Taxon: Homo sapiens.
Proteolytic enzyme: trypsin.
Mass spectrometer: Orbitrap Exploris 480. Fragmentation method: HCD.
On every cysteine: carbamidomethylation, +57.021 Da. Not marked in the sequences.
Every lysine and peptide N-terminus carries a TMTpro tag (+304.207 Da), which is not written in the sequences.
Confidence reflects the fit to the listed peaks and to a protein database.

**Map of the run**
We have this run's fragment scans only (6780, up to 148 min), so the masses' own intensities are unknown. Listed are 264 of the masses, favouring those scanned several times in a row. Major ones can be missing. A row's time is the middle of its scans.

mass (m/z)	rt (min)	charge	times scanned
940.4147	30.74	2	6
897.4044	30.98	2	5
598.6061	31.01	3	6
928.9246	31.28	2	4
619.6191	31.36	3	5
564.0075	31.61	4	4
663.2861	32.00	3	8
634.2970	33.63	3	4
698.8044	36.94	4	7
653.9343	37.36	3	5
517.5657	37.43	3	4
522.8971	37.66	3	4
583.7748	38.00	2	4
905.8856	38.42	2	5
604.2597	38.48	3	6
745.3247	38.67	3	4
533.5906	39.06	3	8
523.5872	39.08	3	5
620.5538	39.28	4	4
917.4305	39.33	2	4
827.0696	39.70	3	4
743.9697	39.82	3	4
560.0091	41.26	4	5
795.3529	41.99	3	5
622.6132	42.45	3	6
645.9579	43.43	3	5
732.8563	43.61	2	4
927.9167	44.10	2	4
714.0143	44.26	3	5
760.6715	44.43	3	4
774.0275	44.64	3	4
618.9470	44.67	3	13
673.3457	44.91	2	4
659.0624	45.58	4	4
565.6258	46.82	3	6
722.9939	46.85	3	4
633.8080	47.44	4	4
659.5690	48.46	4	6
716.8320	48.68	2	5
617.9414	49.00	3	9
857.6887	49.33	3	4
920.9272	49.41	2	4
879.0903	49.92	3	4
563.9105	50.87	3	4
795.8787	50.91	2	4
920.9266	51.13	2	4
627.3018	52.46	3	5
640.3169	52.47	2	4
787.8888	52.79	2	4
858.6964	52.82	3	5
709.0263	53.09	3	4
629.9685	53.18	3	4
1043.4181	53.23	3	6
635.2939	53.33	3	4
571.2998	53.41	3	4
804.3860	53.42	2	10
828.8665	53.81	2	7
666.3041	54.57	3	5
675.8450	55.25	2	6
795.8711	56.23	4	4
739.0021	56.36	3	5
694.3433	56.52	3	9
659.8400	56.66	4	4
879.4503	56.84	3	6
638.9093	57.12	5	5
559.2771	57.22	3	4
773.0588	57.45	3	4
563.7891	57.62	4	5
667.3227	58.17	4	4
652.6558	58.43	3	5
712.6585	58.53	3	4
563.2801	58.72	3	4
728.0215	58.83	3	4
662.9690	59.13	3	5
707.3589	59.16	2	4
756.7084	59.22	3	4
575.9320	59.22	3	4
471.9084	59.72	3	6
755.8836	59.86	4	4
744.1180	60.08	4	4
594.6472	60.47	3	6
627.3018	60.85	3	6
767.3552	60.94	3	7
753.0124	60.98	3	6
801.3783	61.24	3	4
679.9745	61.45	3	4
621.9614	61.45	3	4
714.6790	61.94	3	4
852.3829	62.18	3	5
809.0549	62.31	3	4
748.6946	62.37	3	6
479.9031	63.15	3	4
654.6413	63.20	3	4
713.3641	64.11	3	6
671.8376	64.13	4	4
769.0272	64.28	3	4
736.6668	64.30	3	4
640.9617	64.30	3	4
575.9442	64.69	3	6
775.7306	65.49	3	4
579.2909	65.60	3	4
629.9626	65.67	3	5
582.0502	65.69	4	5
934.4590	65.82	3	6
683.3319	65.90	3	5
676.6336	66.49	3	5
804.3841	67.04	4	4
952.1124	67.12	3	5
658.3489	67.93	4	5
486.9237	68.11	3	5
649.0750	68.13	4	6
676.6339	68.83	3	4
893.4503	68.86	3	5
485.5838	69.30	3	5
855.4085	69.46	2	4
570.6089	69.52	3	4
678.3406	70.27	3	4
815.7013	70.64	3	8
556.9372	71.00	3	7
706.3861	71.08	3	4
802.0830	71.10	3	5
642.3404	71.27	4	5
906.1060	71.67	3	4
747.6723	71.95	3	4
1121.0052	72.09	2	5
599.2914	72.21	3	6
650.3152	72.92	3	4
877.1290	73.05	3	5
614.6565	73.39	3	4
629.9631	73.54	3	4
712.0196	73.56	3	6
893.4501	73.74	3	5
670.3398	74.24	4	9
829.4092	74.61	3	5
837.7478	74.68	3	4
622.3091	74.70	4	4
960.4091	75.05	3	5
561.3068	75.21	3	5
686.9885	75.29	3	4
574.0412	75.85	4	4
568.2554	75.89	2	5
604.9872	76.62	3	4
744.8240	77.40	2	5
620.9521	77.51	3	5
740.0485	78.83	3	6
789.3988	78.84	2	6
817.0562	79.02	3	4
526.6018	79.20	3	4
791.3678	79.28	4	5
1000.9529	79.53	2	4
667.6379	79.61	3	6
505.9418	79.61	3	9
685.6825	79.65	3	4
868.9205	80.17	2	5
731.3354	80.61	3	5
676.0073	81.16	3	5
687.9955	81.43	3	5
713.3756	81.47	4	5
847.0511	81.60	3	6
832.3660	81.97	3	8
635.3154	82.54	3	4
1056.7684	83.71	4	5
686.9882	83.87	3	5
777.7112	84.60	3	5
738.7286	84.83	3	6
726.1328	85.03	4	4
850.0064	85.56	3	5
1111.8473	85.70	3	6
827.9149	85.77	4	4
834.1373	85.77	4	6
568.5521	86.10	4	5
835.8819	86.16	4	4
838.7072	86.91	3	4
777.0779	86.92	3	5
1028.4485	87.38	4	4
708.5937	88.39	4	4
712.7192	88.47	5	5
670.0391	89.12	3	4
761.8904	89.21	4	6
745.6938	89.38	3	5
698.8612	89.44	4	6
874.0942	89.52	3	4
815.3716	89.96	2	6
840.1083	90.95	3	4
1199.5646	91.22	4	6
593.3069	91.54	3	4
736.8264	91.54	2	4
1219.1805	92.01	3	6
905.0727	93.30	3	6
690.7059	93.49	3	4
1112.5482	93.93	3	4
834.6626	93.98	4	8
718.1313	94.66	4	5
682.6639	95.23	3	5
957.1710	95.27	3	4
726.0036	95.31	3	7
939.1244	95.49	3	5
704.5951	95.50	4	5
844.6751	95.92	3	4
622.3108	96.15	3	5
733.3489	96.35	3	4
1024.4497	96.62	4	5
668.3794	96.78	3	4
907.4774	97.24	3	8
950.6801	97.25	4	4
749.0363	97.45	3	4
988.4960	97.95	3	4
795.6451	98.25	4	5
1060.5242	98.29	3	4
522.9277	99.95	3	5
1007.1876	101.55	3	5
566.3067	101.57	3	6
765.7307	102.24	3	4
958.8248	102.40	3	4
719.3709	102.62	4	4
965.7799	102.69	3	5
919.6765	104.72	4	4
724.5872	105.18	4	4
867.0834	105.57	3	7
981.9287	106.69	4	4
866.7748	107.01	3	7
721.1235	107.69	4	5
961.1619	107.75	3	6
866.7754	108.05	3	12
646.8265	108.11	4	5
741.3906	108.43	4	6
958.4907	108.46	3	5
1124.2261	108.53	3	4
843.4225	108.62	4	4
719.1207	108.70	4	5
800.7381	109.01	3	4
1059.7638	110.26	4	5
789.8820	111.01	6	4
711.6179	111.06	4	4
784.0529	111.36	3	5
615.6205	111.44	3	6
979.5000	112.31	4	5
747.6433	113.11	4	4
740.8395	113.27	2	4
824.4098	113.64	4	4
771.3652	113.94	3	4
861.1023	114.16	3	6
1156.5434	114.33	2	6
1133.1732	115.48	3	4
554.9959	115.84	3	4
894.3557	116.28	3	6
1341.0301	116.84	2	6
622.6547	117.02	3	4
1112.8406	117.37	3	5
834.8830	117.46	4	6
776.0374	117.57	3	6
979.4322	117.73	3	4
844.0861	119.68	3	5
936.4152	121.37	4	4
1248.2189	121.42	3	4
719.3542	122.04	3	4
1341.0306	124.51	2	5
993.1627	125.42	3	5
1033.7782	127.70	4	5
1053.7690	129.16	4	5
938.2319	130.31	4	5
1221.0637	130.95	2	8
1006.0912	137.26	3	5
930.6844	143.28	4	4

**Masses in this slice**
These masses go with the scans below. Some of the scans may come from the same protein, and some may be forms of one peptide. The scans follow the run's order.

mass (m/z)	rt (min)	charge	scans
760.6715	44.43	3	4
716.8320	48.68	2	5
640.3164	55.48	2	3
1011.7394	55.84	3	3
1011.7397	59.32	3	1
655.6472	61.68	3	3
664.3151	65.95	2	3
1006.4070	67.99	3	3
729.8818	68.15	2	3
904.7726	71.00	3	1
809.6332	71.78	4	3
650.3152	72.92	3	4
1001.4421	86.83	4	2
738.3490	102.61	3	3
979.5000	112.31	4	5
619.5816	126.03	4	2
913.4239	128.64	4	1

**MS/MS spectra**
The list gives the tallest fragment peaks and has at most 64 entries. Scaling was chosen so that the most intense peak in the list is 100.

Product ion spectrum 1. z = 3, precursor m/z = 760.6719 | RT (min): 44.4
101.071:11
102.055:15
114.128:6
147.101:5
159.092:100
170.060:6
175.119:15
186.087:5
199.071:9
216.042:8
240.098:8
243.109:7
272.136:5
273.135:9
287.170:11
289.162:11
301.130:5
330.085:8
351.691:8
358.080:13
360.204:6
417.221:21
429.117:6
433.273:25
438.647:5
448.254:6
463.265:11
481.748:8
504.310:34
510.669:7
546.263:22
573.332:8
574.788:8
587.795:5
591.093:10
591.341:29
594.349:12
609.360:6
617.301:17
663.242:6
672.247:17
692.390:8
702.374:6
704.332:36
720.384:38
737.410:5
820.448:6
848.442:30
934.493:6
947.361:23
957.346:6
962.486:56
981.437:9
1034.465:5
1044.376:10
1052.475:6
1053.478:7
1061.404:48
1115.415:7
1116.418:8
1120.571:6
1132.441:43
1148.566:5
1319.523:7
Peptide call: QASEQNWANY[+79.9663]SAEQNR (99%)
Peak assignments: 175.119 [y1], 289.162 [y2], 417.221 [y3], 546.263 [y4], 617.301 [y5], 704.332 [y6], 947.361 [y7], 1061.404 [y8], 1132.441 [y9], 433.273 [b1], 504.310 [b2], 591.341 [b3], 720.384 [b4], 848.442 [b5], 962.486 [b6], 1148.566 [b7], 272.136 [y2-NH3], 1044.376 [y8-NH3], 1115.415 [y9-NH3], 573.332 [b3-H2O], 702.374 [b4-H2O], 692.390 [a4], 820.448 [a5], 934.493 [a6], 1120.571 [a7], 186.087 [internal-AN], 243.109 [internal-QN], 273.135 [internal-NW-CO], 301.130 [internal-NW], 330.085 [internal-NY[+79.9663]-CO], 358.080 [internal-NY[+79.9663]], 429.117 [internal-ANY[+79.9663]], 101.071 [imm. Q], 102.055 [imm. E], 159.092 [imm. W], 216.042 [imm. Y(ph)], 1116.418 [y9-NH3 13C]

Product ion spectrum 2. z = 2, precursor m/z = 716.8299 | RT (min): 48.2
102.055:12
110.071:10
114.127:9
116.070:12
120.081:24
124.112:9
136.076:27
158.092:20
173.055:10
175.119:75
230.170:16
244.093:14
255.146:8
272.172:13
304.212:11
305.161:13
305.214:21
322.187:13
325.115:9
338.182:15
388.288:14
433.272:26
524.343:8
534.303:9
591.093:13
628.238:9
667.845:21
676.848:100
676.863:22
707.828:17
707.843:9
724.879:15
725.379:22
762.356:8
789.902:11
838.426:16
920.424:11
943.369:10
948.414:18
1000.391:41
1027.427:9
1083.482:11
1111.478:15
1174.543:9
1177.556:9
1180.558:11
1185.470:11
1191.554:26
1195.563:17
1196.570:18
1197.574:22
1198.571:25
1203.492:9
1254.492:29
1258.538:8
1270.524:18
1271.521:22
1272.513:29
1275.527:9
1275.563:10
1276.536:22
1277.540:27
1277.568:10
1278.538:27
Peptide call: QGTY[+79.9663]GGYFR (95%)
Peak assignments: 175.119 [y1], 322.187 [y2], 943.369 [y7], 1000.391 [y8], 433.272 [b1], 948.414 [b6], 1111.478 [b7], 1258.538 [b8], 158.092 [y1-NH3], 305.161 [y2-NH3], 920.424 [a6], 1083.482 [a7], 667.845 [prec-H3PO4++], 707.828 [prec-H2O++], 120.081 [imm. F], 136.076 [imm. Y], 305.214 [intact tag]

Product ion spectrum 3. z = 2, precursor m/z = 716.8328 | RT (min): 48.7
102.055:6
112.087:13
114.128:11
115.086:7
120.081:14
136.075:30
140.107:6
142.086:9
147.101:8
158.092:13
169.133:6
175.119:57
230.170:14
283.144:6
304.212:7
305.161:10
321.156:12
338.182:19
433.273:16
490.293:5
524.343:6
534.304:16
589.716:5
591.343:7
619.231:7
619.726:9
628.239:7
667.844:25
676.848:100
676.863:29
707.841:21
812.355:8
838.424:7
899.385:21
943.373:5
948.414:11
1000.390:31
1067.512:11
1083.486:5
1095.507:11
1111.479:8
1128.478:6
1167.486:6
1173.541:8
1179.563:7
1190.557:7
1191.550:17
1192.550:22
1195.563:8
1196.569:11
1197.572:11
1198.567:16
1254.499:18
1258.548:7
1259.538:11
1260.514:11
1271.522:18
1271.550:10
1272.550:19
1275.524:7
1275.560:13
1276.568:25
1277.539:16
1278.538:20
The same precursor as scan 2 and at about the same time. The peaks in common include that scan's b1, b6, b7, b8, y1, y7 and y8.
Peptide call: QGTY[+79.9663]GGYFR (90%); or QGTYGGY[+79.9663]FR (5%)
Peak assignments, assuming the first: 175.119 [y1], 943.373 [y7], 1000.390 [y8], 433.273 [b1], 490.293 [b2], 591.343 [b3], 948.414 [b6], 1111.479 [b7], 1258.548 [b8], 158.092 [y1-NH3], 305.161 [y2-NH3], 1083.486 [a7], 667.844 [prec-H3PO4++], 112.087 [imm. R-NH3], 120.081 [imm. F], 136.075 [imm. Y]

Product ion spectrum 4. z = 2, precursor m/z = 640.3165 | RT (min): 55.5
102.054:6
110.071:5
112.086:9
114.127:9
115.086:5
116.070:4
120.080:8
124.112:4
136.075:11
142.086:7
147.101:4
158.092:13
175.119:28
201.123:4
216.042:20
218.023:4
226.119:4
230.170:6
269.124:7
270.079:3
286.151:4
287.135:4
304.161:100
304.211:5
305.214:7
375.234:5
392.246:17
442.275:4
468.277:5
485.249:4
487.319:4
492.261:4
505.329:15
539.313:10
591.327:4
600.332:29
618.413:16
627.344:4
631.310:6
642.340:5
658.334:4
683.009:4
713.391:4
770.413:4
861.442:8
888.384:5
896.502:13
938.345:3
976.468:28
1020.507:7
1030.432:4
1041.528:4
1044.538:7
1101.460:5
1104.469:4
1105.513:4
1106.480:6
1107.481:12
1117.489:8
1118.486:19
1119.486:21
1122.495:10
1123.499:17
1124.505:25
Peptide call: SILY[+79.9663]DER (99%)
Peak assignments: 175.119 [y1], 304.161 [y2], 888.384 [y6], 392.246 [b1], 505.329 [b2], 618.413 [b3], 861.442 [b4], 976.468 [b5], 1105.513 [b6], 158.092 [y1-NH3], 286.151 [y2-H2O], 287.135 [y2-NH3], 487.319 [b2-H2O], 591.327 [prec-H3PO4++], 631.310 [prec-H2O++], 102.054 [imm. E], 112.086 [imm. R-NH3], 136.075 [imm. Y], 216.042 [imm. Y(ph)], 305.214 [intact tag]

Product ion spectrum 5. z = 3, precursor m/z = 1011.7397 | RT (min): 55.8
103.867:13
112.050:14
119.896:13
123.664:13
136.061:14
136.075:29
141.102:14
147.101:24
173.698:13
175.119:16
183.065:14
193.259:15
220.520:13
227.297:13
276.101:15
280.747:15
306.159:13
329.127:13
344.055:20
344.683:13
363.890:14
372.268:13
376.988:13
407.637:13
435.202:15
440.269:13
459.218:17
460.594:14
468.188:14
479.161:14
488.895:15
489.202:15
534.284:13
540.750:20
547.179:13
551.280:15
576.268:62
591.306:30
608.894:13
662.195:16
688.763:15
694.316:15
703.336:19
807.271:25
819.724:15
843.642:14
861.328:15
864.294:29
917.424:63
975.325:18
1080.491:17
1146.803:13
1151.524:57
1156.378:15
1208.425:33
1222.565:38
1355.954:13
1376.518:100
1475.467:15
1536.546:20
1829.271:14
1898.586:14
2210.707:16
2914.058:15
Peptide call: DGGGPGGDYAAM[+15.9949]GACPASEQGY[+79.9663]EEMR (99%)
Peak assignments: 175.119 [y1], 306.159 [y2], 435.202 [y3], 807.271 [y5], 864.294 [y6], 1208.425 [y9], 1376.518 [y11], 688.763 [y11++], 1536.546 [y12], 534.284 [b3], 591.306 [b4], 917.424 [b8], 1080.491 [b9], 1151.524 [b10], 1222.565 [b11], 975.325 [y7-NH3], 276.101 [internal-AM[+15.9949]G], 329.127 [internal-ACP], 136.075 [imm. Y]

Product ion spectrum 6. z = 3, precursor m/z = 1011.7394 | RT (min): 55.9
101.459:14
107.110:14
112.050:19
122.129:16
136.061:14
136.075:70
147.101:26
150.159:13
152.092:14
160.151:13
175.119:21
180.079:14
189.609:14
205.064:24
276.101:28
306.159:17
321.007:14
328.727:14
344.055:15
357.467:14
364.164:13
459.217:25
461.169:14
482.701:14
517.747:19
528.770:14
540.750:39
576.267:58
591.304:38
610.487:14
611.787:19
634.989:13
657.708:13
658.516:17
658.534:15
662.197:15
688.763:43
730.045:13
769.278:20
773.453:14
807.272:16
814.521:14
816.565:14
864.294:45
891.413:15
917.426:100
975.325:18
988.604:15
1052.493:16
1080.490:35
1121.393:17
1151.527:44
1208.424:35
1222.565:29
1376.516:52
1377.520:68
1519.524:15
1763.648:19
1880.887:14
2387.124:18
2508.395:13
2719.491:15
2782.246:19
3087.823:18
The same precursor as scan 5 and at about the same time. The peaks in common include scan 5's b11, y1, y2, y5, y6, y9, y11 and y11++.
Peptide call: DGGGPGGDYAAM[+15.9949]GACPASEQGY[+79.9663]EEMR (90%)
Peak assignments: 175.119 [y1], 306.159 [y2], 807.272 [y5], 864.294 [y6], 1121.393 [y8], 1208.424 [y9], 1376.516 [y11], 688.763 [y11++], 591.304 [b4], 917.426 [b8], 1080.490 [b9], 1151.527 [b10], 1222.565 [b11], 975.325 [y7-NH3], 1519.524 [y12-NH3], 1052.493 [a9], 205.064 [internal-M[+15.9949]G], 276.101 [internal-AM[+15.9949]G], 136.075 [imm. Y], 1377.520 [y11 13C]

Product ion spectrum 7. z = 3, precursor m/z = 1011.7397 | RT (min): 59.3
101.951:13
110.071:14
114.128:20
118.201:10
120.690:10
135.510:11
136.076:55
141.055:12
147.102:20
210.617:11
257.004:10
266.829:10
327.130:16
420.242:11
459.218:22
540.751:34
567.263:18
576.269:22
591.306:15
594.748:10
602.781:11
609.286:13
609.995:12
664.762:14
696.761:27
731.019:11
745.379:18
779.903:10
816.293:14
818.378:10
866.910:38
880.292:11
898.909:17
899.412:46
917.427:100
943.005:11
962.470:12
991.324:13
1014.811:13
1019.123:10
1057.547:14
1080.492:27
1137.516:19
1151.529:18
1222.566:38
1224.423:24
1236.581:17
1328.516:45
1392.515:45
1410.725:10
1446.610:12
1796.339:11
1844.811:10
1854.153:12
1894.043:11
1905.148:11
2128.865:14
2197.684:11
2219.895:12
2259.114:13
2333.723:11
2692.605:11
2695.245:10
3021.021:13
Same precursor as scan 5, but 3 min later. A modification may sit on another residue here, which would move the fragments between the two sites. The peaks in common include that scan's b4, b8, b9, b10 and b11.
Peptide call: DGGGPGGDYAAMGACPASEQGY[+79.9663]EEM[+15.9949]R (90%)
Peak assignments: 880.292 [y6], 1224.423 [y9], 1392.515 [y11], 696.761 [y11++], 420.242 [b1], 591.306 [b4], 745.379 [b6], 917.427 [b8], 1080.492 [b9], 1151.529 [b10], 1222.566 [b11], 816.293 [y6-CH4SO], 991.324 [y7-NH3], 1328.516 [y11-CH4SO], 664.762 [y11-CH4SO++], 899.412 [b8-H2O], 327.130 [internal-PGGD], 136.076 [imm. Y]

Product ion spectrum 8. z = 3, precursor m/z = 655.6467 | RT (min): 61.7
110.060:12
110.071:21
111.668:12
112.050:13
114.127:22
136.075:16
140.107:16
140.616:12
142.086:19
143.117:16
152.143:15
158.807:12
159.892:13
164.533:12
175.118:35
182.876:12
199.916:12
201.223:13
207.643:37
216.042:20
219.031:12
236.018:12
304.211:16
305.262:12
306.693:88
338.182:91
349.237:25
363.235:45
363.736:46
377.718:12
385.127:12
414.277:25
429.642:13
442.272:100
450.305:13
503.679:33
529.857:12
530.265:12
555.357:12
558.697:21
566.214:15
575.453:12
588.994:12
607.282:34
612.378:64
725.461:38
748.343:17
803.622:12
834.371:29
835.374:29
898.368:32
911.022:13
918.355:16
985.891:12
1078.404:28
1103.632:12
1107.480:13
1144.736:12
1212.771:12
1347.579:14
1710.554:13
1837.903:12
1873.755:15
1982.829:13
Peptide call: HIGLVY[+79.9663]SGM[+15.9949]GPDYR (99%)
Peak assignments: 175.118 [y1], 338.182 [y2], 607.282 [y5], 898.368 [y8], 442.272 [b1], 555.357 [b2], 612.378 [b3], 306.693 [b3++], 725.461 [b4], 363.235 [b4++], 834.371 [y8-CH4SO], 414.277 [a1], 110.071 [imm. H], 136.075 [imm. Y], 216.042 [imm. Y(ph)], 835.374 [y8-CH4SO 13C]

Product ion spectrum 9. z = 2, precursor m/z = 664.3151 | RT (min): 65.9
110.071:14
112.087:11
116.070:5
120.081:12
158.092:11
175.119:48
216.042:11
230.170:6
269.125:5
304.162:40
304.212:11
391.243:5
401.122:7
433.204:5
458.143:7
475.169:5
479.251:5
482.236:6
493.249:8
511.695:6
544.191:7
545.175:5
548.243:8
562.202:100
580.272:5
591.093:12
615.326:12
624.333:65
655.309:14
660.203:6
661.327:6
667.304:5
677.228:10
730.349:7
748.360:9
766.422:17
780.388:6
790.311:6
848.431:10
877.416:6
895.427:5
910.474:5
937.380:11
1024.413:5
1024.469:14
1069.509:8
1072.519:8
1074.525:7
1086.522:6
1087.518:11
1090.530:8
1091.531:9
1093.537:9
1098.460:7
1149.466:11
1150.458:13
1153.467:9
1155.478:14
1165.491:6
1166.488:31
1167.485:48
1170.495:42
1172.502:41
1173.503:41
Peptide call: Y[+79.9663]ISFEER (99%)
Peak assignments: 175.119 [y1], 304.162 [y2], 433.204 [y3], 580.272 [y4], 667.304 [y5], 780.388 [y6], 548.243 [b1], 661.327 [b2], 748.360 [b3], 895.427 [b4], 1024.469 [b5], 158.092 [y1-NH3], 730.349 [b3-H2O], 877.416 [b4-H2O], 615.326 [prec-H3PO4++], 655.309 [prec-H2O++], 112.087 [imm. R-NH3], 120.081 [imm. F], 216.042 [imm. Y(ph)]

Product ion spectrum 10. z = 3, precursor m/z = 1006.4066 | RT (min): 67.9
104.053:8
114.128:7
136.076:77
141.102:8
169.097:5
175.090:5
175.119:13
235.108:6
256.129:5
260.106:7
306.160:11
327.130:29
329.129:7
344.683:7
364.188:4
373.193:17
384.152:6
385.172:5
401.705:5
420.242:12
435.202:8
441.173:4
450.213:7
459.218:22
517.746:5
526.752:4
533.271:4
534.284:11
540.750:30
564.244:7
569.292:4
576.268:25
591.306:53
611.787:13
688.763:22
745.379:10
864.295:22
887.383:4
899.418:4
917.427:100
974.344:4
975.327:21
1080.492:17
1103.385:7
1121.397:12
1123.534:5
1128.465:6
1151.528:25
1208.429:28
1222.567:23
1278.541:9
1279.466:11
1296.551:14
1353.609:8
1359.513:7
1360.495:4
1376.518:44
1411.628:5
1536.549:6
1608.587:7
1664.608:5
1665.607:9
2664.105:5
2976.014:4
Compared with scan 6, this peptide measures about 16.00 Da lighter. The peaks in common include that scan's b11, y1, y2, y6, y8, y9, y11 and y11++.
Peptide call: DGGGPGGDYAAMGACPASEQGY[+79.9663]EEMR (99%)
Peak assignments: 175.119 [y1], 306.160 [y2], 435.202 [y3], 564.244 [y4], 864.295 [y6], 1121.397 [y8], 1208.429 [y9], 1279.466 [y10], 1376.518 [y11], 688.763 [y11++], 1536.549 [y12], 1664.608 [y14], 420.242 [b1], 534.284 [b3], 591.306 [b4], 745.379 [b6], 917.427 [b8], 1080.492 [b9], 1151.528 [b10], 1222.567 [b11], 1353.609 [b12], 974.344 [y7-H2O], 975.327 [y7-NH3], 1103.385 [y8-H2O], 899.418 [b8-H2O], 1123.534 [a10], 141.102 [internal-PA-CO], 169.097 [internal-PA], 235.108 [internal-YA], 256.129 [internal-PAS], 260.106 [internal-AMG], 327.130 [internal-PGGD], 329.129 [internal-ACP], 385.172 [internal-PASE], 104.053 [imm. M], 136.076 [imm. Y], 1665.607 [y14 13C]

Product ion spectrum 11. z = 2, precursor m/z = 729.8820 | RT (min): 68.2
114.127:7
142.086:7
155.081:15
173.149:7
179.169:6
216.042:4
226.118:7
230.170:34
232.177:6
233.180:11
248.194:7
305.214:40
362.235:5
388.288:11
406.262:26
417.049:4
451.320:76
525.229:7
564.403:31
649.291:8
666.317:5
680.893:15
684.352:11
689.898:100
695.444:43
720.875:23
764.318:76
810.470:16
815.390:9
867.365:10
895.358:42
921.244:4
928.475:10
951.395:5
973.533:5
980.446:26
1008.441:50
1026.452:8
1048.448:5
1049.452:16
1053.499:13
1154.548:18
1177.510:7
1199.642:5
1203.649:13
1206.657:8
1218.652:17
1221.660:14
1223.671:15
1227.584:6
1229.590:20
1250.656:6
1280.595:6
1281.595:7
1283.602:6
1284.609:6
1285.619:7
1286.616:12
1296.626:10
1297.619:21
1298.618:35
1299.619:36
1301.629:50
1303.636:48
Peptide call: unknown

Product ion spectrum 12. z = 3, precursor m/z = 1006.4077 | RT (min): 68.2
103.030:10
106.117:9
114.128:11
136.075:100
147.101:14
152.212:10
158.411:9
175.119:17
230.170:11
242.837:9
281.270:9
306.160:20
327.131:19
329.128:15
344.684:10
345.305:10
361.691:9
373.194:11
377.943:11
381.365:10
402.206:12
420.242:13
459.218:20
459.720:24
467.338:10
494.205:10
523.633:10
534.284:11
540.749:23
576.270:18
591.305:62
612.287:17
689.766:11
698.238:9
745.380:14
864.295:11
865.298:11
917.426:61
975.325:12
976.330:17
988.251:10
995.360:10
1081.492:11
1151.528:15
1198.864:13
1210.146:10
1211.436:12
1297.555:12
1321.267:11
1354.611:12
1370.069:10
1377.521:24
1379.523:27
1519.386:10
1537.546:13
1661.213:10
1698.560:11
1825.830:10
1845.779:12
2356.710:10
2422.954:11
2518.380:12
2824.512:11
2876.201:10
Same precursor as scan 10 and at about the same time. Recurring here: scan 10's b3, b4, b6, b8, b10, y1, y2 and y6.
Peptide call: DGGGPGGDYAAMGACPASEQGY[+79.9663]EEMR (90%)
Peak assignments: 175.119 [y1], 306.160 [y2], 864.295 [y6], 420.242 [b1], 534.284 [b3], 591.305 [b4], 745.380 [b6], 917.426 [b8], 1151.528 [b10], 975.325 [y7-NH3], 327.131 [internal-PGGD], 329.128 [internal-ACP], 136.075 [imm. Y], 865.298 [y6 13C]

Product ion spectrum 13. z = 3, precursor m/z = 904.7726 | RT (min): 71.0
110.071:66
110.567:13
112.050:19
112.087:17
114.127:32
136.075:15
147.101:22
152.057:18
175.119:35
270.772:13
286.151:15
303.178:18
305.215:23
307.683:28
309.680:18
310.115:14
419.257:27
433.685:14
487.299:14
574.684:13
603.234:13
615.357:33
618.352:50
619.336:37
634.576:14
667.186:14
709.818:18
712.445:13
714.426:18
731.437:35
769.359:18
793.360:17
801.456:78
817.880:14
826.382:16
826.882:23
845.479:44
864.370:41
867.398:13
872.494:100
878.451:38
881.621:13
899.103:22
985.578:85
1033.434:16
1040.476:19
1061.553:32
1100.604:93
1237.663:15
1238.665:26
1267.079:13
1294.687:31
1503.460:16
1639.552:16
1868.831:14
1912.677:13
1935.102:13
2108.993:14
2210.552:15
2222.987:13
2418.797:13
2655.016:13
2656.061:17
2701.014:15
Peptide call: NQALNTDNY[+79.9663]GHDLASVQALQR (99%)
Peak assignments: 175.119 [y1], 303.178 [y2], 487.299 [y4], 615.357 [y5], 714.426 [y6], 801.456 [y7], 872.494 [y8], 985.578 [y9], 1100.604 [y10], 1237.663 [y11], 619.336 [y11++], 1294.687 [y12], 769.359 [y13++], 826.382 [y14++], 419.257 [b1], 618.352 [b3], 731.437 [b4], 845.479 [b5], 1061.553 [b7], 864.370 [b12++], 286.151 [y2-NH3], 1040.476 [b16-H2O++], 899.103 [prec-NH3+++], 310.115 [internal-GHD], 110.071 [imm. H], 112.087 [imm. R-NH3], 136.075 [imm. Y], 305.215 [intact tag], 826.882 [y14++ 13C]

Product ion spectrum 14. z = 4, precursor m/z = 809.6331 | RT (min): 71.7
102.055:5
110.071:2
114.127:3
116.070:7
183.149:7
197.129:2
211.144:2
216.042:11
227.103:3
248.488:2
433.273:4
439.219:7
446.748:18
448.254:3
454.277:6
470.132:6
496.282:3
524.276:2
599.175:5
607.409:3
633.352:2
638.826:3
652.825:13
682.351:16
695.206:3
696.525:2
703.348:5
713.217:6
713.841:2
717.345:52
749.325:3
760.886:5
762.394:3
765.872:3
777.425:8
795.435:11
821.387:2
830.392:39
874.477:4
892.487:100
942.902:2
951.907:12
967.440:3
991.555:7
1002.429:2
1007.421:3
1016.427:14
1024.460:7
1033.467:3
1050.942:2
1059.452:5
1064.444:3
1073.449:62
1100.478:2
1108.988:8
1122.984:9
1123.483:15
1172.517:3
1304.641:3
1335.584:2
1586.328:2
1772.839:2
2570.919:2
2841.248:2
Peptide call: QAEEERQEEPEY[+79.9663]ENVVPISRPPEP (99%)
Peak assignments: 116.070 [y1], 439.219 [y4], 682.351 [y6], 795.435 [y7], 892.487 [y8], 446.748 [y8++], 991.555 [y9], 496.282 [y9++], 433.273 [b1], 633.352 [b3], 762.394 [b4], 524.276 [b6++], 1304.641 [b8], 652.825 [b8++], 717.345 [b9++], 765.872 [b10++], 830.392 [b11++], 951.907 [b12++], 1016.427 [b13++], 1073.449 [b14++], 1122.984 [b15++], 1172.517 [b16++], 227.103 [y2-H2O], 777.425 [y7-H2O], 874.477 [y8-H2O], 821.387 [b11-H2O++], 942.902 [b12-H2O++], 1007.421 [b13-H2O++], 1064.444 [b14-H2O++], 183.149 [internal-PI-CO], 197.129 [internal-VP], 211.144 [internal-PI], 454.277 [internal-PISR], 470.132 [internal-PEY[+79.9663]], 599.175 [internal-EPEY[+79.9663]], 713.217 [internal-PEY[+79.9663]EN], 102.055 [imm. E], 216.042 [imm. Y(ph)], 1123.483 [b15++ 13C]

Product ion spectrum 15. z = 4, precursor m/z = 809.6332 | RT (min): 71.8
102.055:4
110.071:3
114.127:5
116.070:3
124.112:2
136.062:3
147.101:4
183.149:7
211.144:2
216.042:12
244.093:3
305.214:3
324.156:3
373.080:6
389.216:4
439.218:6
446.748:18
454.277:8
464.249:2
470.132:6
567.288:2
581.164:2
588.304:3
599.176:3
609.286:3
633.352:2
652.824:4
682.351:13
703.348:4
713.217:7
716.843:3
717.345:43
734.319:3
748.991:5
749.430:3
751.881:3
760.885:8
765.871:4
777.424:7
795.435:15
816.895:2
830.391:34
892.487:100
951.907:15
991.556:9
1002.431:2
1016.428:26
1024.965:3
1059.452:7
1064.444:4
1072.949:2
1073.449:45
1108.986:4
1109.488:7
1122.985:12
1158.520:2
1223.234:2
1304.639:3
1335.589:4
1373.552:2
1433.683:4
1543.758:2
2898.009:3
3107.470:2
Same precursor as scan 14 and at about the same time. Recurring here: that scan's b15++, y1, y4, y6, y7, y8, y8++ and y9.
Peptide call: QAEEERQEEPEY[+79.9663]ENVVPISRPPEP (99%)
Peak assignments: 116.070 [y1], 439.218 [y4], 682.351 [y6], 795.435 [y7], 892.487 [y8], 446.748 [y8++], 991.556 [y9], 633.352 [b3], 588.304 [b7++], 1304.639 [b8], 652.824 [b8++], 1433.683 [b9], 717.345 [b9++], 765.871 [b10++], 830.391 [b11++], 951.907 [b12++], 1016.428 [b13++], 1073.449 [b14++], 1122.985 [b15++], 324.156 [y3-H2O], 777.424 [y7-H2O], 389.216 [y7-H2O++], 1064.444 [b14-H2O++], 183.149 [internal-PI-CO], 211.144 [internal-PI], 244.093 [internal-EN], 373.080 [internal-EY[+79.9663]], 454.277 [internal-PISR], 470.132 [internal-PEY[+79.9663]], 599.176 [internal-EPEY[+79.9663]], 713.217 [internal-PEY[+79.9663]EN], 102.055 [imm. E], 216.042 [imm. Y(ph)], 305.214 [intact tag]

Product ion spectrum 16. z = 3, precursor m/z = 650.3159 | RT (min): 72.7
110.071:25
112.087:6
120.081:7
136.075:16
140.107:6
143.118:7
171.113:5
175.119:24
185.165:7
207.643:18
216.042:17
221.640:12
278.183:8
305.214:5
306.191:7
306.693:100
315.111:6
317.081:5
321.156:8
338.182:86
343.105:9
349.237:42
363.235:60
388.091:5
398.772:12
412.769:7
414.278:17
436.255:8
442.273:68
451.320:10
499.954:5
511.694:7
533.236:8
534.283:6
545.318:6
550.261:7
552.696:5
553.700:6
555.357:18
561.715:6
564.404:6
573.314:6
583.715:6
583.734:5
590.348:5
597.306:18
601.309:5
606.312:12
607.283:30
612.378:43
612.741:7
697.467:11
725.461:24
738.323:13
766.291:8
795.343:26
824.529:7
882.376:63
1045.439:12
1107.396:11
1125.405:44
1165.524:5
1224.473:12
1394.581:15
Compared with scan 8, the neutral mass is about 15.99 Da lighter. Shared peaks include scan 8's b2, b3, b3++, b4, b4++, y1, y2 and y5. Shifted by that mass: that scan's y8 to 882.376.
Peptide call: HIGLVY[+79.9663]SGMGPDYR (99%)
Peak assignments: 175.119 [y1], 338.182 [y2], 550.261 [y4], 607.283 [y5], 738.323 [y6], 795.343 [y7], 882.376 [y8], 1125.405 [y9], 1224.473 [y10], 612.741 [y10++], 1394.581 [y12], 442.273 [b1], 221.640 [b1++], 555.357 [b2], 278.183 [b2++], 612.378 [b3], 306.693 [b3++], 725.461 [b4], 363.235 [b4++], 824.529 [b5], 412.769 [b5++], 534.283 [b6++], 606.312 [b8++], 321.156 [y2-NH3], 533.236 [y4-NH3], 1107.396 [y9-H2O], 597.306 [b8-H2O++], 414.278 [a1], 697.467 [a4], 143.118 [internal-IG-CO], 171.113 [internal-IG], 315.111 [internal-VY[+79.9663]-CO], 343.105 [internal-VY[+79.9663]], 388.091 [internal-Y[+79.9663]SG], 110.071 [imm. H], 112.087 [imm. R-NH3], 136.075 [imm. Y], 216.042 [imm. Y(ph)], 305.214 [intact tag]

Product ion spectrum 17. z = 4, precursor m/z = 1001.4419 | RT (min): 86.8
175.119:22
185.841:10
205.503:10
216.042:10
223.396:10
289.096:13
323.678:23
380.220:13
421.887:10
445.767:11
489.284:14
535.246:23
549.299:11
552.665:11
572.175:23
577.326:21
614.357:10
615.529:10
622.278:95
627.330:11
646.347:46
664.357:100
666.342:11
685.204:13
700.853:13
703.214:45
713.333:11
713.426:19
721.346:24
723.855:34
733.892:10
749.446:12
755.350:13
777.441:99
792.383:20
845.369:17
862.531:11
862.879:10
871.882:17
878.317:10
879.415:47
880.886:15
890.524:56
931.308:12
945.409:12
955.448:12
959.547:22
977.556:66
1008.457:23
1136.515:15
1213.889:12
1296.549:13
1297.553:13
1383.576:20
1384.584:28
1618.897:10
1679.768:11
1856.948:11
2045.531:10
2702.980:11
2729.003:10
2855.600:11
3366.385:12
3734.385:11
Peptide call: GSQSLLSPSSGY[+79.9663]MPMNQGNLGESCQESAVSGSSER (70%); or GSQSLLSPS[+79.9663]SGYMPMNQGNLGESCQESAVSGSSER (10%); or GSQSLLSPSS[+79.9663]GYMPMNQGNLGESCQESAVSGSSER (10%)
Peak assignments, assuming the first: 175.119 [y1], 535.246 [y5], 622.278 [y6], 721.346 [y7], 792.383 [y8], 879.415 [y9], 1008.457 [y10], 1136.515 [y11], 1296.549 [y12], 1383.576 [y13], 577.326 [b3], 664.357 [b4], 777.441 [b5], 890.524 [b6], 977.556 [b7], 1679.768 [b13], 646.347 [b4-H2O], 959.547 [b7-H2O], 749.446 [a5], 862.531 [a6], 289.096 [internal-CQ], 572.175 [internal-PSSGY[+79.9663]], 703.214 [internal-PSSGY[+79.9663]M], 216.042 [imm. Y(ph)], 1297.553 [y12 13C], 1384.584 [y13 13C]

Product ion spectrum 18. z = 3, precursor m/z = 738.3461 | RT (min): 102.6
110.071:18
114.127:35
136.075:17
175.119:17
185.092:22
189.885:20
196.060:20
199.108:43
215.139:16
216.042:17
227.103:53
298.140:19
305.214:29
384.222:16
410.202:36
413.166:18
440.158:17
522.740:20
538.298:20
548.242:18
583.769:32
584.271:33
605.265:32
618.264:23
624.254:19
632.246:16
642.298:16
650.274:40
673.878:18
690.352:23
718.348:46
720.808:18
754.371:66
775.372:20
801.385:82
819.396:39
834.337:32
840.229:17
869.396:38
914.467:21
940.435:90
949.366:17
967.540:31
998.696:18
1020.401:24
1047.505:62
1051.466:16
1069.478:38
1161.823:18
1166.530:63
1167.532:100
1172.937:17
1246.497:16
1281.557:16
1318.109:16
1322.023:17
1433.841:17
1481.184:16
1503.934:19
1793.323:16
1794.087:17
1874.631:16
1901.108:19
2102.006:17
Peptide call: Y[+79.9663]GLTLDPEADSEYLSR (99%)
Peak assignments: 175.119 [y1], 538.298 [y4], 754.371 [y6], 869.396 [y7], 940.435 [y8], 1069.478 [y9], 1166.530 [y10], 583.769 [y10++], 1281.557 [y11], 548.242 [b1], 605.265 [b2], 718.348 [b3], 819.396 [b4], 1047.505 [b6], 1051.466 [y9-H2O], 801.385 [b4-H2O], 914.467 [b5-H2O], 690.352 [a3], 199.108 [internal-PE-CO], 215.139 [internal-LT], 227.103 [internal-PE], 298.140 [internal-PEA], 413.166 [internal-DPEA], 136.075 [imm. Y], 216.042 [imm. Y(ph)], 305.214 [intact tag], 584.271 [y10++ 13C]

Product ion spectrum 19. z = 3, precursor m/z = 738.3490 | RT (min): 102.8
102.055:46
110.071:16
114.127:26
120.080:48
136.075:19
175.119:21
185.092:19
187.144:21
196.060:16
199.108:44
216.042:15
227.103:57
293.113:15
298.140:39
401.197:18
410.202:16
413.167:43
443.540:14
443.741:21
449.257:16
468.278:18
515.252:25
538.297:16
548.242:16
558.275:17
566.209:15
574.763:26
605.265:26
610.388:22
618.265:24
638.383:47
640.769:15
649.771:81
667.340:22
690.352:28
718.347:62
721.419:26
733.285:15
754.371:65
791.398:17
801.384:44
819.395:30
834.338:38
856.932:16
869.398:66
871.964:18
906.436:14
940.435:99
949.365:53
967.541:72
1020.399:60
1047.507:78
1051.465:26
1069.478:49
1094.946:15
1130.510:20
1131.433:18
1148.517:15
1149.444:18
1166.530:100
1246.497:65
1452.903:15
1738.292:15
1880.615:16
The same precursor as scan 18 and at about the same time. Recurring here: that scan's b6, y1, y4, y6, y7, y8, y9 and y10.
Peptide call: Y[+79.9663]GLTLDPEADSEYLSR (99%)
Peak assignments: 175.119 [y1], 538.297 [y4], 667.340 [y5], 754.371 [y6], 869.398 [y7], 940.435 [y8], 1069.478 [y9], 1166.530 [y10], 548.242 [b1], 605.265 [b2], 718.347 [b3], 819.395 [b4], 1047.507 [b6], 1051.465 [y9-H2O], 1148.517 [y10-H2O], 574.763 [y10-H2O++], 801.384 [b4-H2O], 690.352 [a3], 791.398 [a4], 298.140 [internal-PEA], 413.167 [internal-DPEA], 102.055 [imm. E], 136.075 [imm. Y], 216.042 [imm. Y(ph)]

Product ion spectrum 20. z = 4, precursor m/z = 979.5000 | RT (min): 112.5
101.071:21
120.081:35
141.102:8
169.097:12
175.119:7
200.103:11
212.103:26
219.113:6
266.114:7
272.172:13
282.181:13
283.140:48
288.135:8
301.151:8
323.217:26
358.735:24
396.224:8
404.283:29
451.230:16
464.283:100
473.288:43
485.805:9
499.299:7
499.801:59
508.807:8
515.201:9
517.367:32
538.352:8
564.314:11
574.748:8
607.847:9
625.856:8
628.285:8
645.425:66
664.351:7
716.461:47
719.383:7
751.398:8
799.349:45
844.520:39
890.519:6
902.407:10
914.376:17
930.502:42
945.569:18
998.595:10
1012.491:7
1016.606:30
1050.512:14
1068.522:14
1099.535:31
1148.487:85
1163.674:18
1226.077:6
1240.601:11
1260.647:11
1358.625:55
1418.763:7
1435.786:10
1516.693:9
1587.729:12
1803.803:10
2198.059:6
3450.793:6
Peptide call: VIQAQTAFSANPANPAILSEASAPIPHDGNLY[+79.9663]PR (99%)
Peak assignments: 175.119 [y1], 272.172 [y2], 515.201 [y3], 628.285 [y4], 799.349 [y6], 914.376 [y7], 1148.487 [y9], 574.748 [y9++], 1358.625 [y11], 1516.693 [y13], 1587.729 [y14], 1803.803 [y16], 902.407 [y16++], 2198.059 [y20], 1099.535 [y20++], 1240.601 [y23++], 404.283 [b1], 517.367 [b2], 645.425 [b3], 716.461 [b4], 844.520 [b5], 945.569 [b6], 1016.606 [b7], 1163.674 [b8], 1435.786 [b11], 998.595 [b7-H2O], 1418.763 [b11-NH3], 141.102 [internal-PA-CO], 169.097 [internal-PA], 200.103 [internal-QA], 212.103 [internal-NP], 219.113 [internal-AF], 282.181 [internal-PAI], 283.140 [internal-ANP], 301.151 [internal-AQT], 396.224 [internal-NPAI], 451.230 [internal-PANPA], 564.314 [internal-PANPAI], 101.071 [imm. Q], 120.081 [imm. F]

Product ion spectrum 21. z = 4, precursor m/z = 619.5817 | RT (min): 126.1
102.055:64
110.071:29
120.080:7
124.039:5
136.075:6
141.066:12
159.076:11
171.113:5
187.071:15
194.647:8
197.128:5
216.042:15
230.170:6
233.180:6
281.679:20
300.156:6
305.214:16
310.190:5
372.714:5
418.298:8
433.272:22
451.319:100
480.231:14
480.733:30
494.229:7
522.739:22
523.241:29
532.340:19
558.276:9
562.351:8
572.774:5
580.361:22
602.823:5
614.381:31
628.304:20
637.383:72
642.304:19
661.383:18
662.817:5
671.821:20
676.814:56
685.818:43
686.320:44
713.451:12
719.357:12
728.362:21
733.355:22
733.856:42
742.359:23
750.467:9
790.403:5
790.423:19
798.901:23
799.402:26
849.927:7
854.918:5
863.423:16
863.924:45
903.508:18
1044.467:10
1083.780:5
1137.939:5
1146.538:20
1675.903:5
Peptide call: QVEELY[+79.9663]HSLLELGEK (99%)
Peak assignments: 451.319 [y1], 580.361 [y2], 637.383 [y3], 750.467 [y4], 433.272 [b1], 532.340 [b2], 661.383 [b3], 790.423 [b4], 903.508 [b5], 1146.538 [b6], 642.304 [b7++], 685.818 [b8++], 742.359 [b9++], 798.901 [b10++], 863.423 [b11++], 562.351 [y2-H2O], 281.679 [y2-H2O++], 310.190 [y3-H2O++], 676.814 [b8-H2O++], 733.355 [b9-H2O++], 159.076 [internal-GE-CO], 171.113 [internal-LG], 187.071 [internal-GE], 300.156 [internal-ELG], 102.055 [imm. E], 110.071 [imm. H], 136.075 [imm. Y], 216.042 [imm. Y(ph)], 305.214 [intact tag], 686.320 [b8++ 13C], 799.402 [b10++ 13C]

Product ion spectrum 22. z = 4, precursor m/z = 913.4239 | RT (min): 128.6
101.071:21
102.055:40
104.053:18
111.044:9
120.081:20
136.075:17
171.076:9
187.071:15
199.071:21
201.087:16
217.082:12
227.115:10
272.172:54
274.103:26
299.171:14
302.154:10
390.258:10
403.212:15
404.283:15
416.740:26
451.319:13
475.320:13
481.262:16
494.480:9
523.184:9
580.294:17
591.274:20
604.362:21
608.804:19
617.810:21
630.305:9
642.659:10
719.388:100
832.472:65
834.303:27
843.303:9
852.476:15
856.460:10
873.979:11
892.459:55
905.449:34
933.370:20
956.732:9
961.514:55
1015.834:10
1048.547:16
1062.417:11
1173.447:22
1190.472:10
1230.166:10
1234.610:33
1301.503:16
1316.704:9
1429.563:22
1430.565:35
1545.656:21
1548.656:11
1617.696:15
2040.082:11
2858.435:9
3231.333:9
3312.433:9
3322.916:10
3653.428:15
Peptide call: VAEDLESEGLMAEEVQAVQQQEVY[+79.9663]GMMPR (99%)
Peak assignments: 272.172 [y2], 403.212 [y3], 591.274 [y5], 834.303 [y6], 933.370 [y7], 1062.417 [y8], 1190.472 [y9], 1545.656 [y12], 404.283 [b1], 475.320 [b2], 604.362 [b3], 719.388 [b4], 832.472 [b5], 961.514 [b6], 1048.547 [b7], 1234.610 [b9], 1173.447 [y9-NH3], 1301.503 [y10-NH3], 1429.563 [y11-NH3], 187.071 [internal-EG], 199.071 [internal-ES-H2O], 201.087 [internal-AE], 217.082 [internal-ES], 274.103 [internal-SEG], 299.171 [internal-VQA], 302.154 [internal-GLM], 101.071 [imm. Q], 102.055 [imm. E], 104.053 [imm. M], 136.075 [imm. Y], 1430.565 [y11-NH3 13C]

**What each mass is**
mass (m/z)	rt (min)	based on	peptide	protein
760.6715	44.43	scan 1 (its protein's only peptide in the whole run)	QASEQNWANY[+79.9663]SAEQNR	GJA1 (rests on one peptide)
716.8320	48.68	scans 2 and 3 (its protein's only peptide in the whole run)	QGTY[+79.9663]GGYFR	EIF3CL (or a close relative) (rests on one peptide)
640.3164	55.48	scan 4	SILY[+79.9663]DER	PSMA2
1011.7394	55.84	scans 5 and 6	DGGGPGGDYAAM[+15.9949]GACPASEQGY[+79.9663]EEMR	ERBB3
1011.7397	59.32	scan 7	DGGGPGGDYAAMGACPASEQGY[+79.9663]EEM[+15.9949]R	ERBB3
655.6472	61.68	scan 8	HIGLVY[+79.9663]SGM[+15.9949]GPDYR	PSMA2
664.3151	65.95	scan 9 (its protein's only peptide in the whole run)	Y[+79.9663]ISFEER	FHL2 (rests on one peptide)
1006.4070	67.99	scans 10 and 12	DGGGPGGDYAAMGACPASEQGY[+79.9663]EEMR	ERBB3
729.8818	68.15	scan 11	unassigned	-
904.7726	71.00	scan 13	NQALNTDNY[+79.9663]GHDLASVQALQR	SPTAN1
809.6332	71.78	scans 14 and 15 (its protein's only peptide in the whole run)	QAEEERQEEPEY[+79.9663]ENVVPISRPPEP	SCARF1 (rests on one peptide)
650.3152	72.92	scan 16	HIGLVY[+79.9663]SGMGPDYR	PSMA2
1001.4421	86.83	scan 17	GSQSLLSPSSGY[+79.9663]MPMNQGNLGESCQESAVSGSSER (site uncertain)	ERBB3
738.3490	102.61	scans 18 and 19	Y[+79.9663]GLTLDPEADSEYLSR	SVIL
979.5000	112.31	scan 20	VIQAQTAFSANPANPAILSEASAPIPHDGNLY[+79.9663]PR	SDCBP
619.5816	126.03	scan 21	QVEELY[+79.9663]HSLLELGEK	SPTAN1
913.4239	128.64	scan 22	VAEDLESEGLMAEEVQAVQQQEVY[+79.9663]GMMPR	SPTAN1

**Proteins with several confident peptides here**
- Scans 4, 8 and 16: 2 peptides of Proteasome subunit alpha type-2 (PSMA2, P25787). These scans cover residues 54-60 and 71-84 of its 234 residues.
- Scans 5, 6, 7, 10, 12 and 17: 2 peptides of Receptor tyrosine-protein kinase erbB-3 (ERBB3, P21860). These scans cover residues 1043-1077 and 1268-1293 of its 1342 residues.
- Scans 13, 21 and 22: 3 peptides of Spectrin alpha chain, non-erythrocytic 1 (SPTAN1, Q13813). These scans cover residues 1068-1082, 1153-1181 and 1253-1273 of its 2472 residues.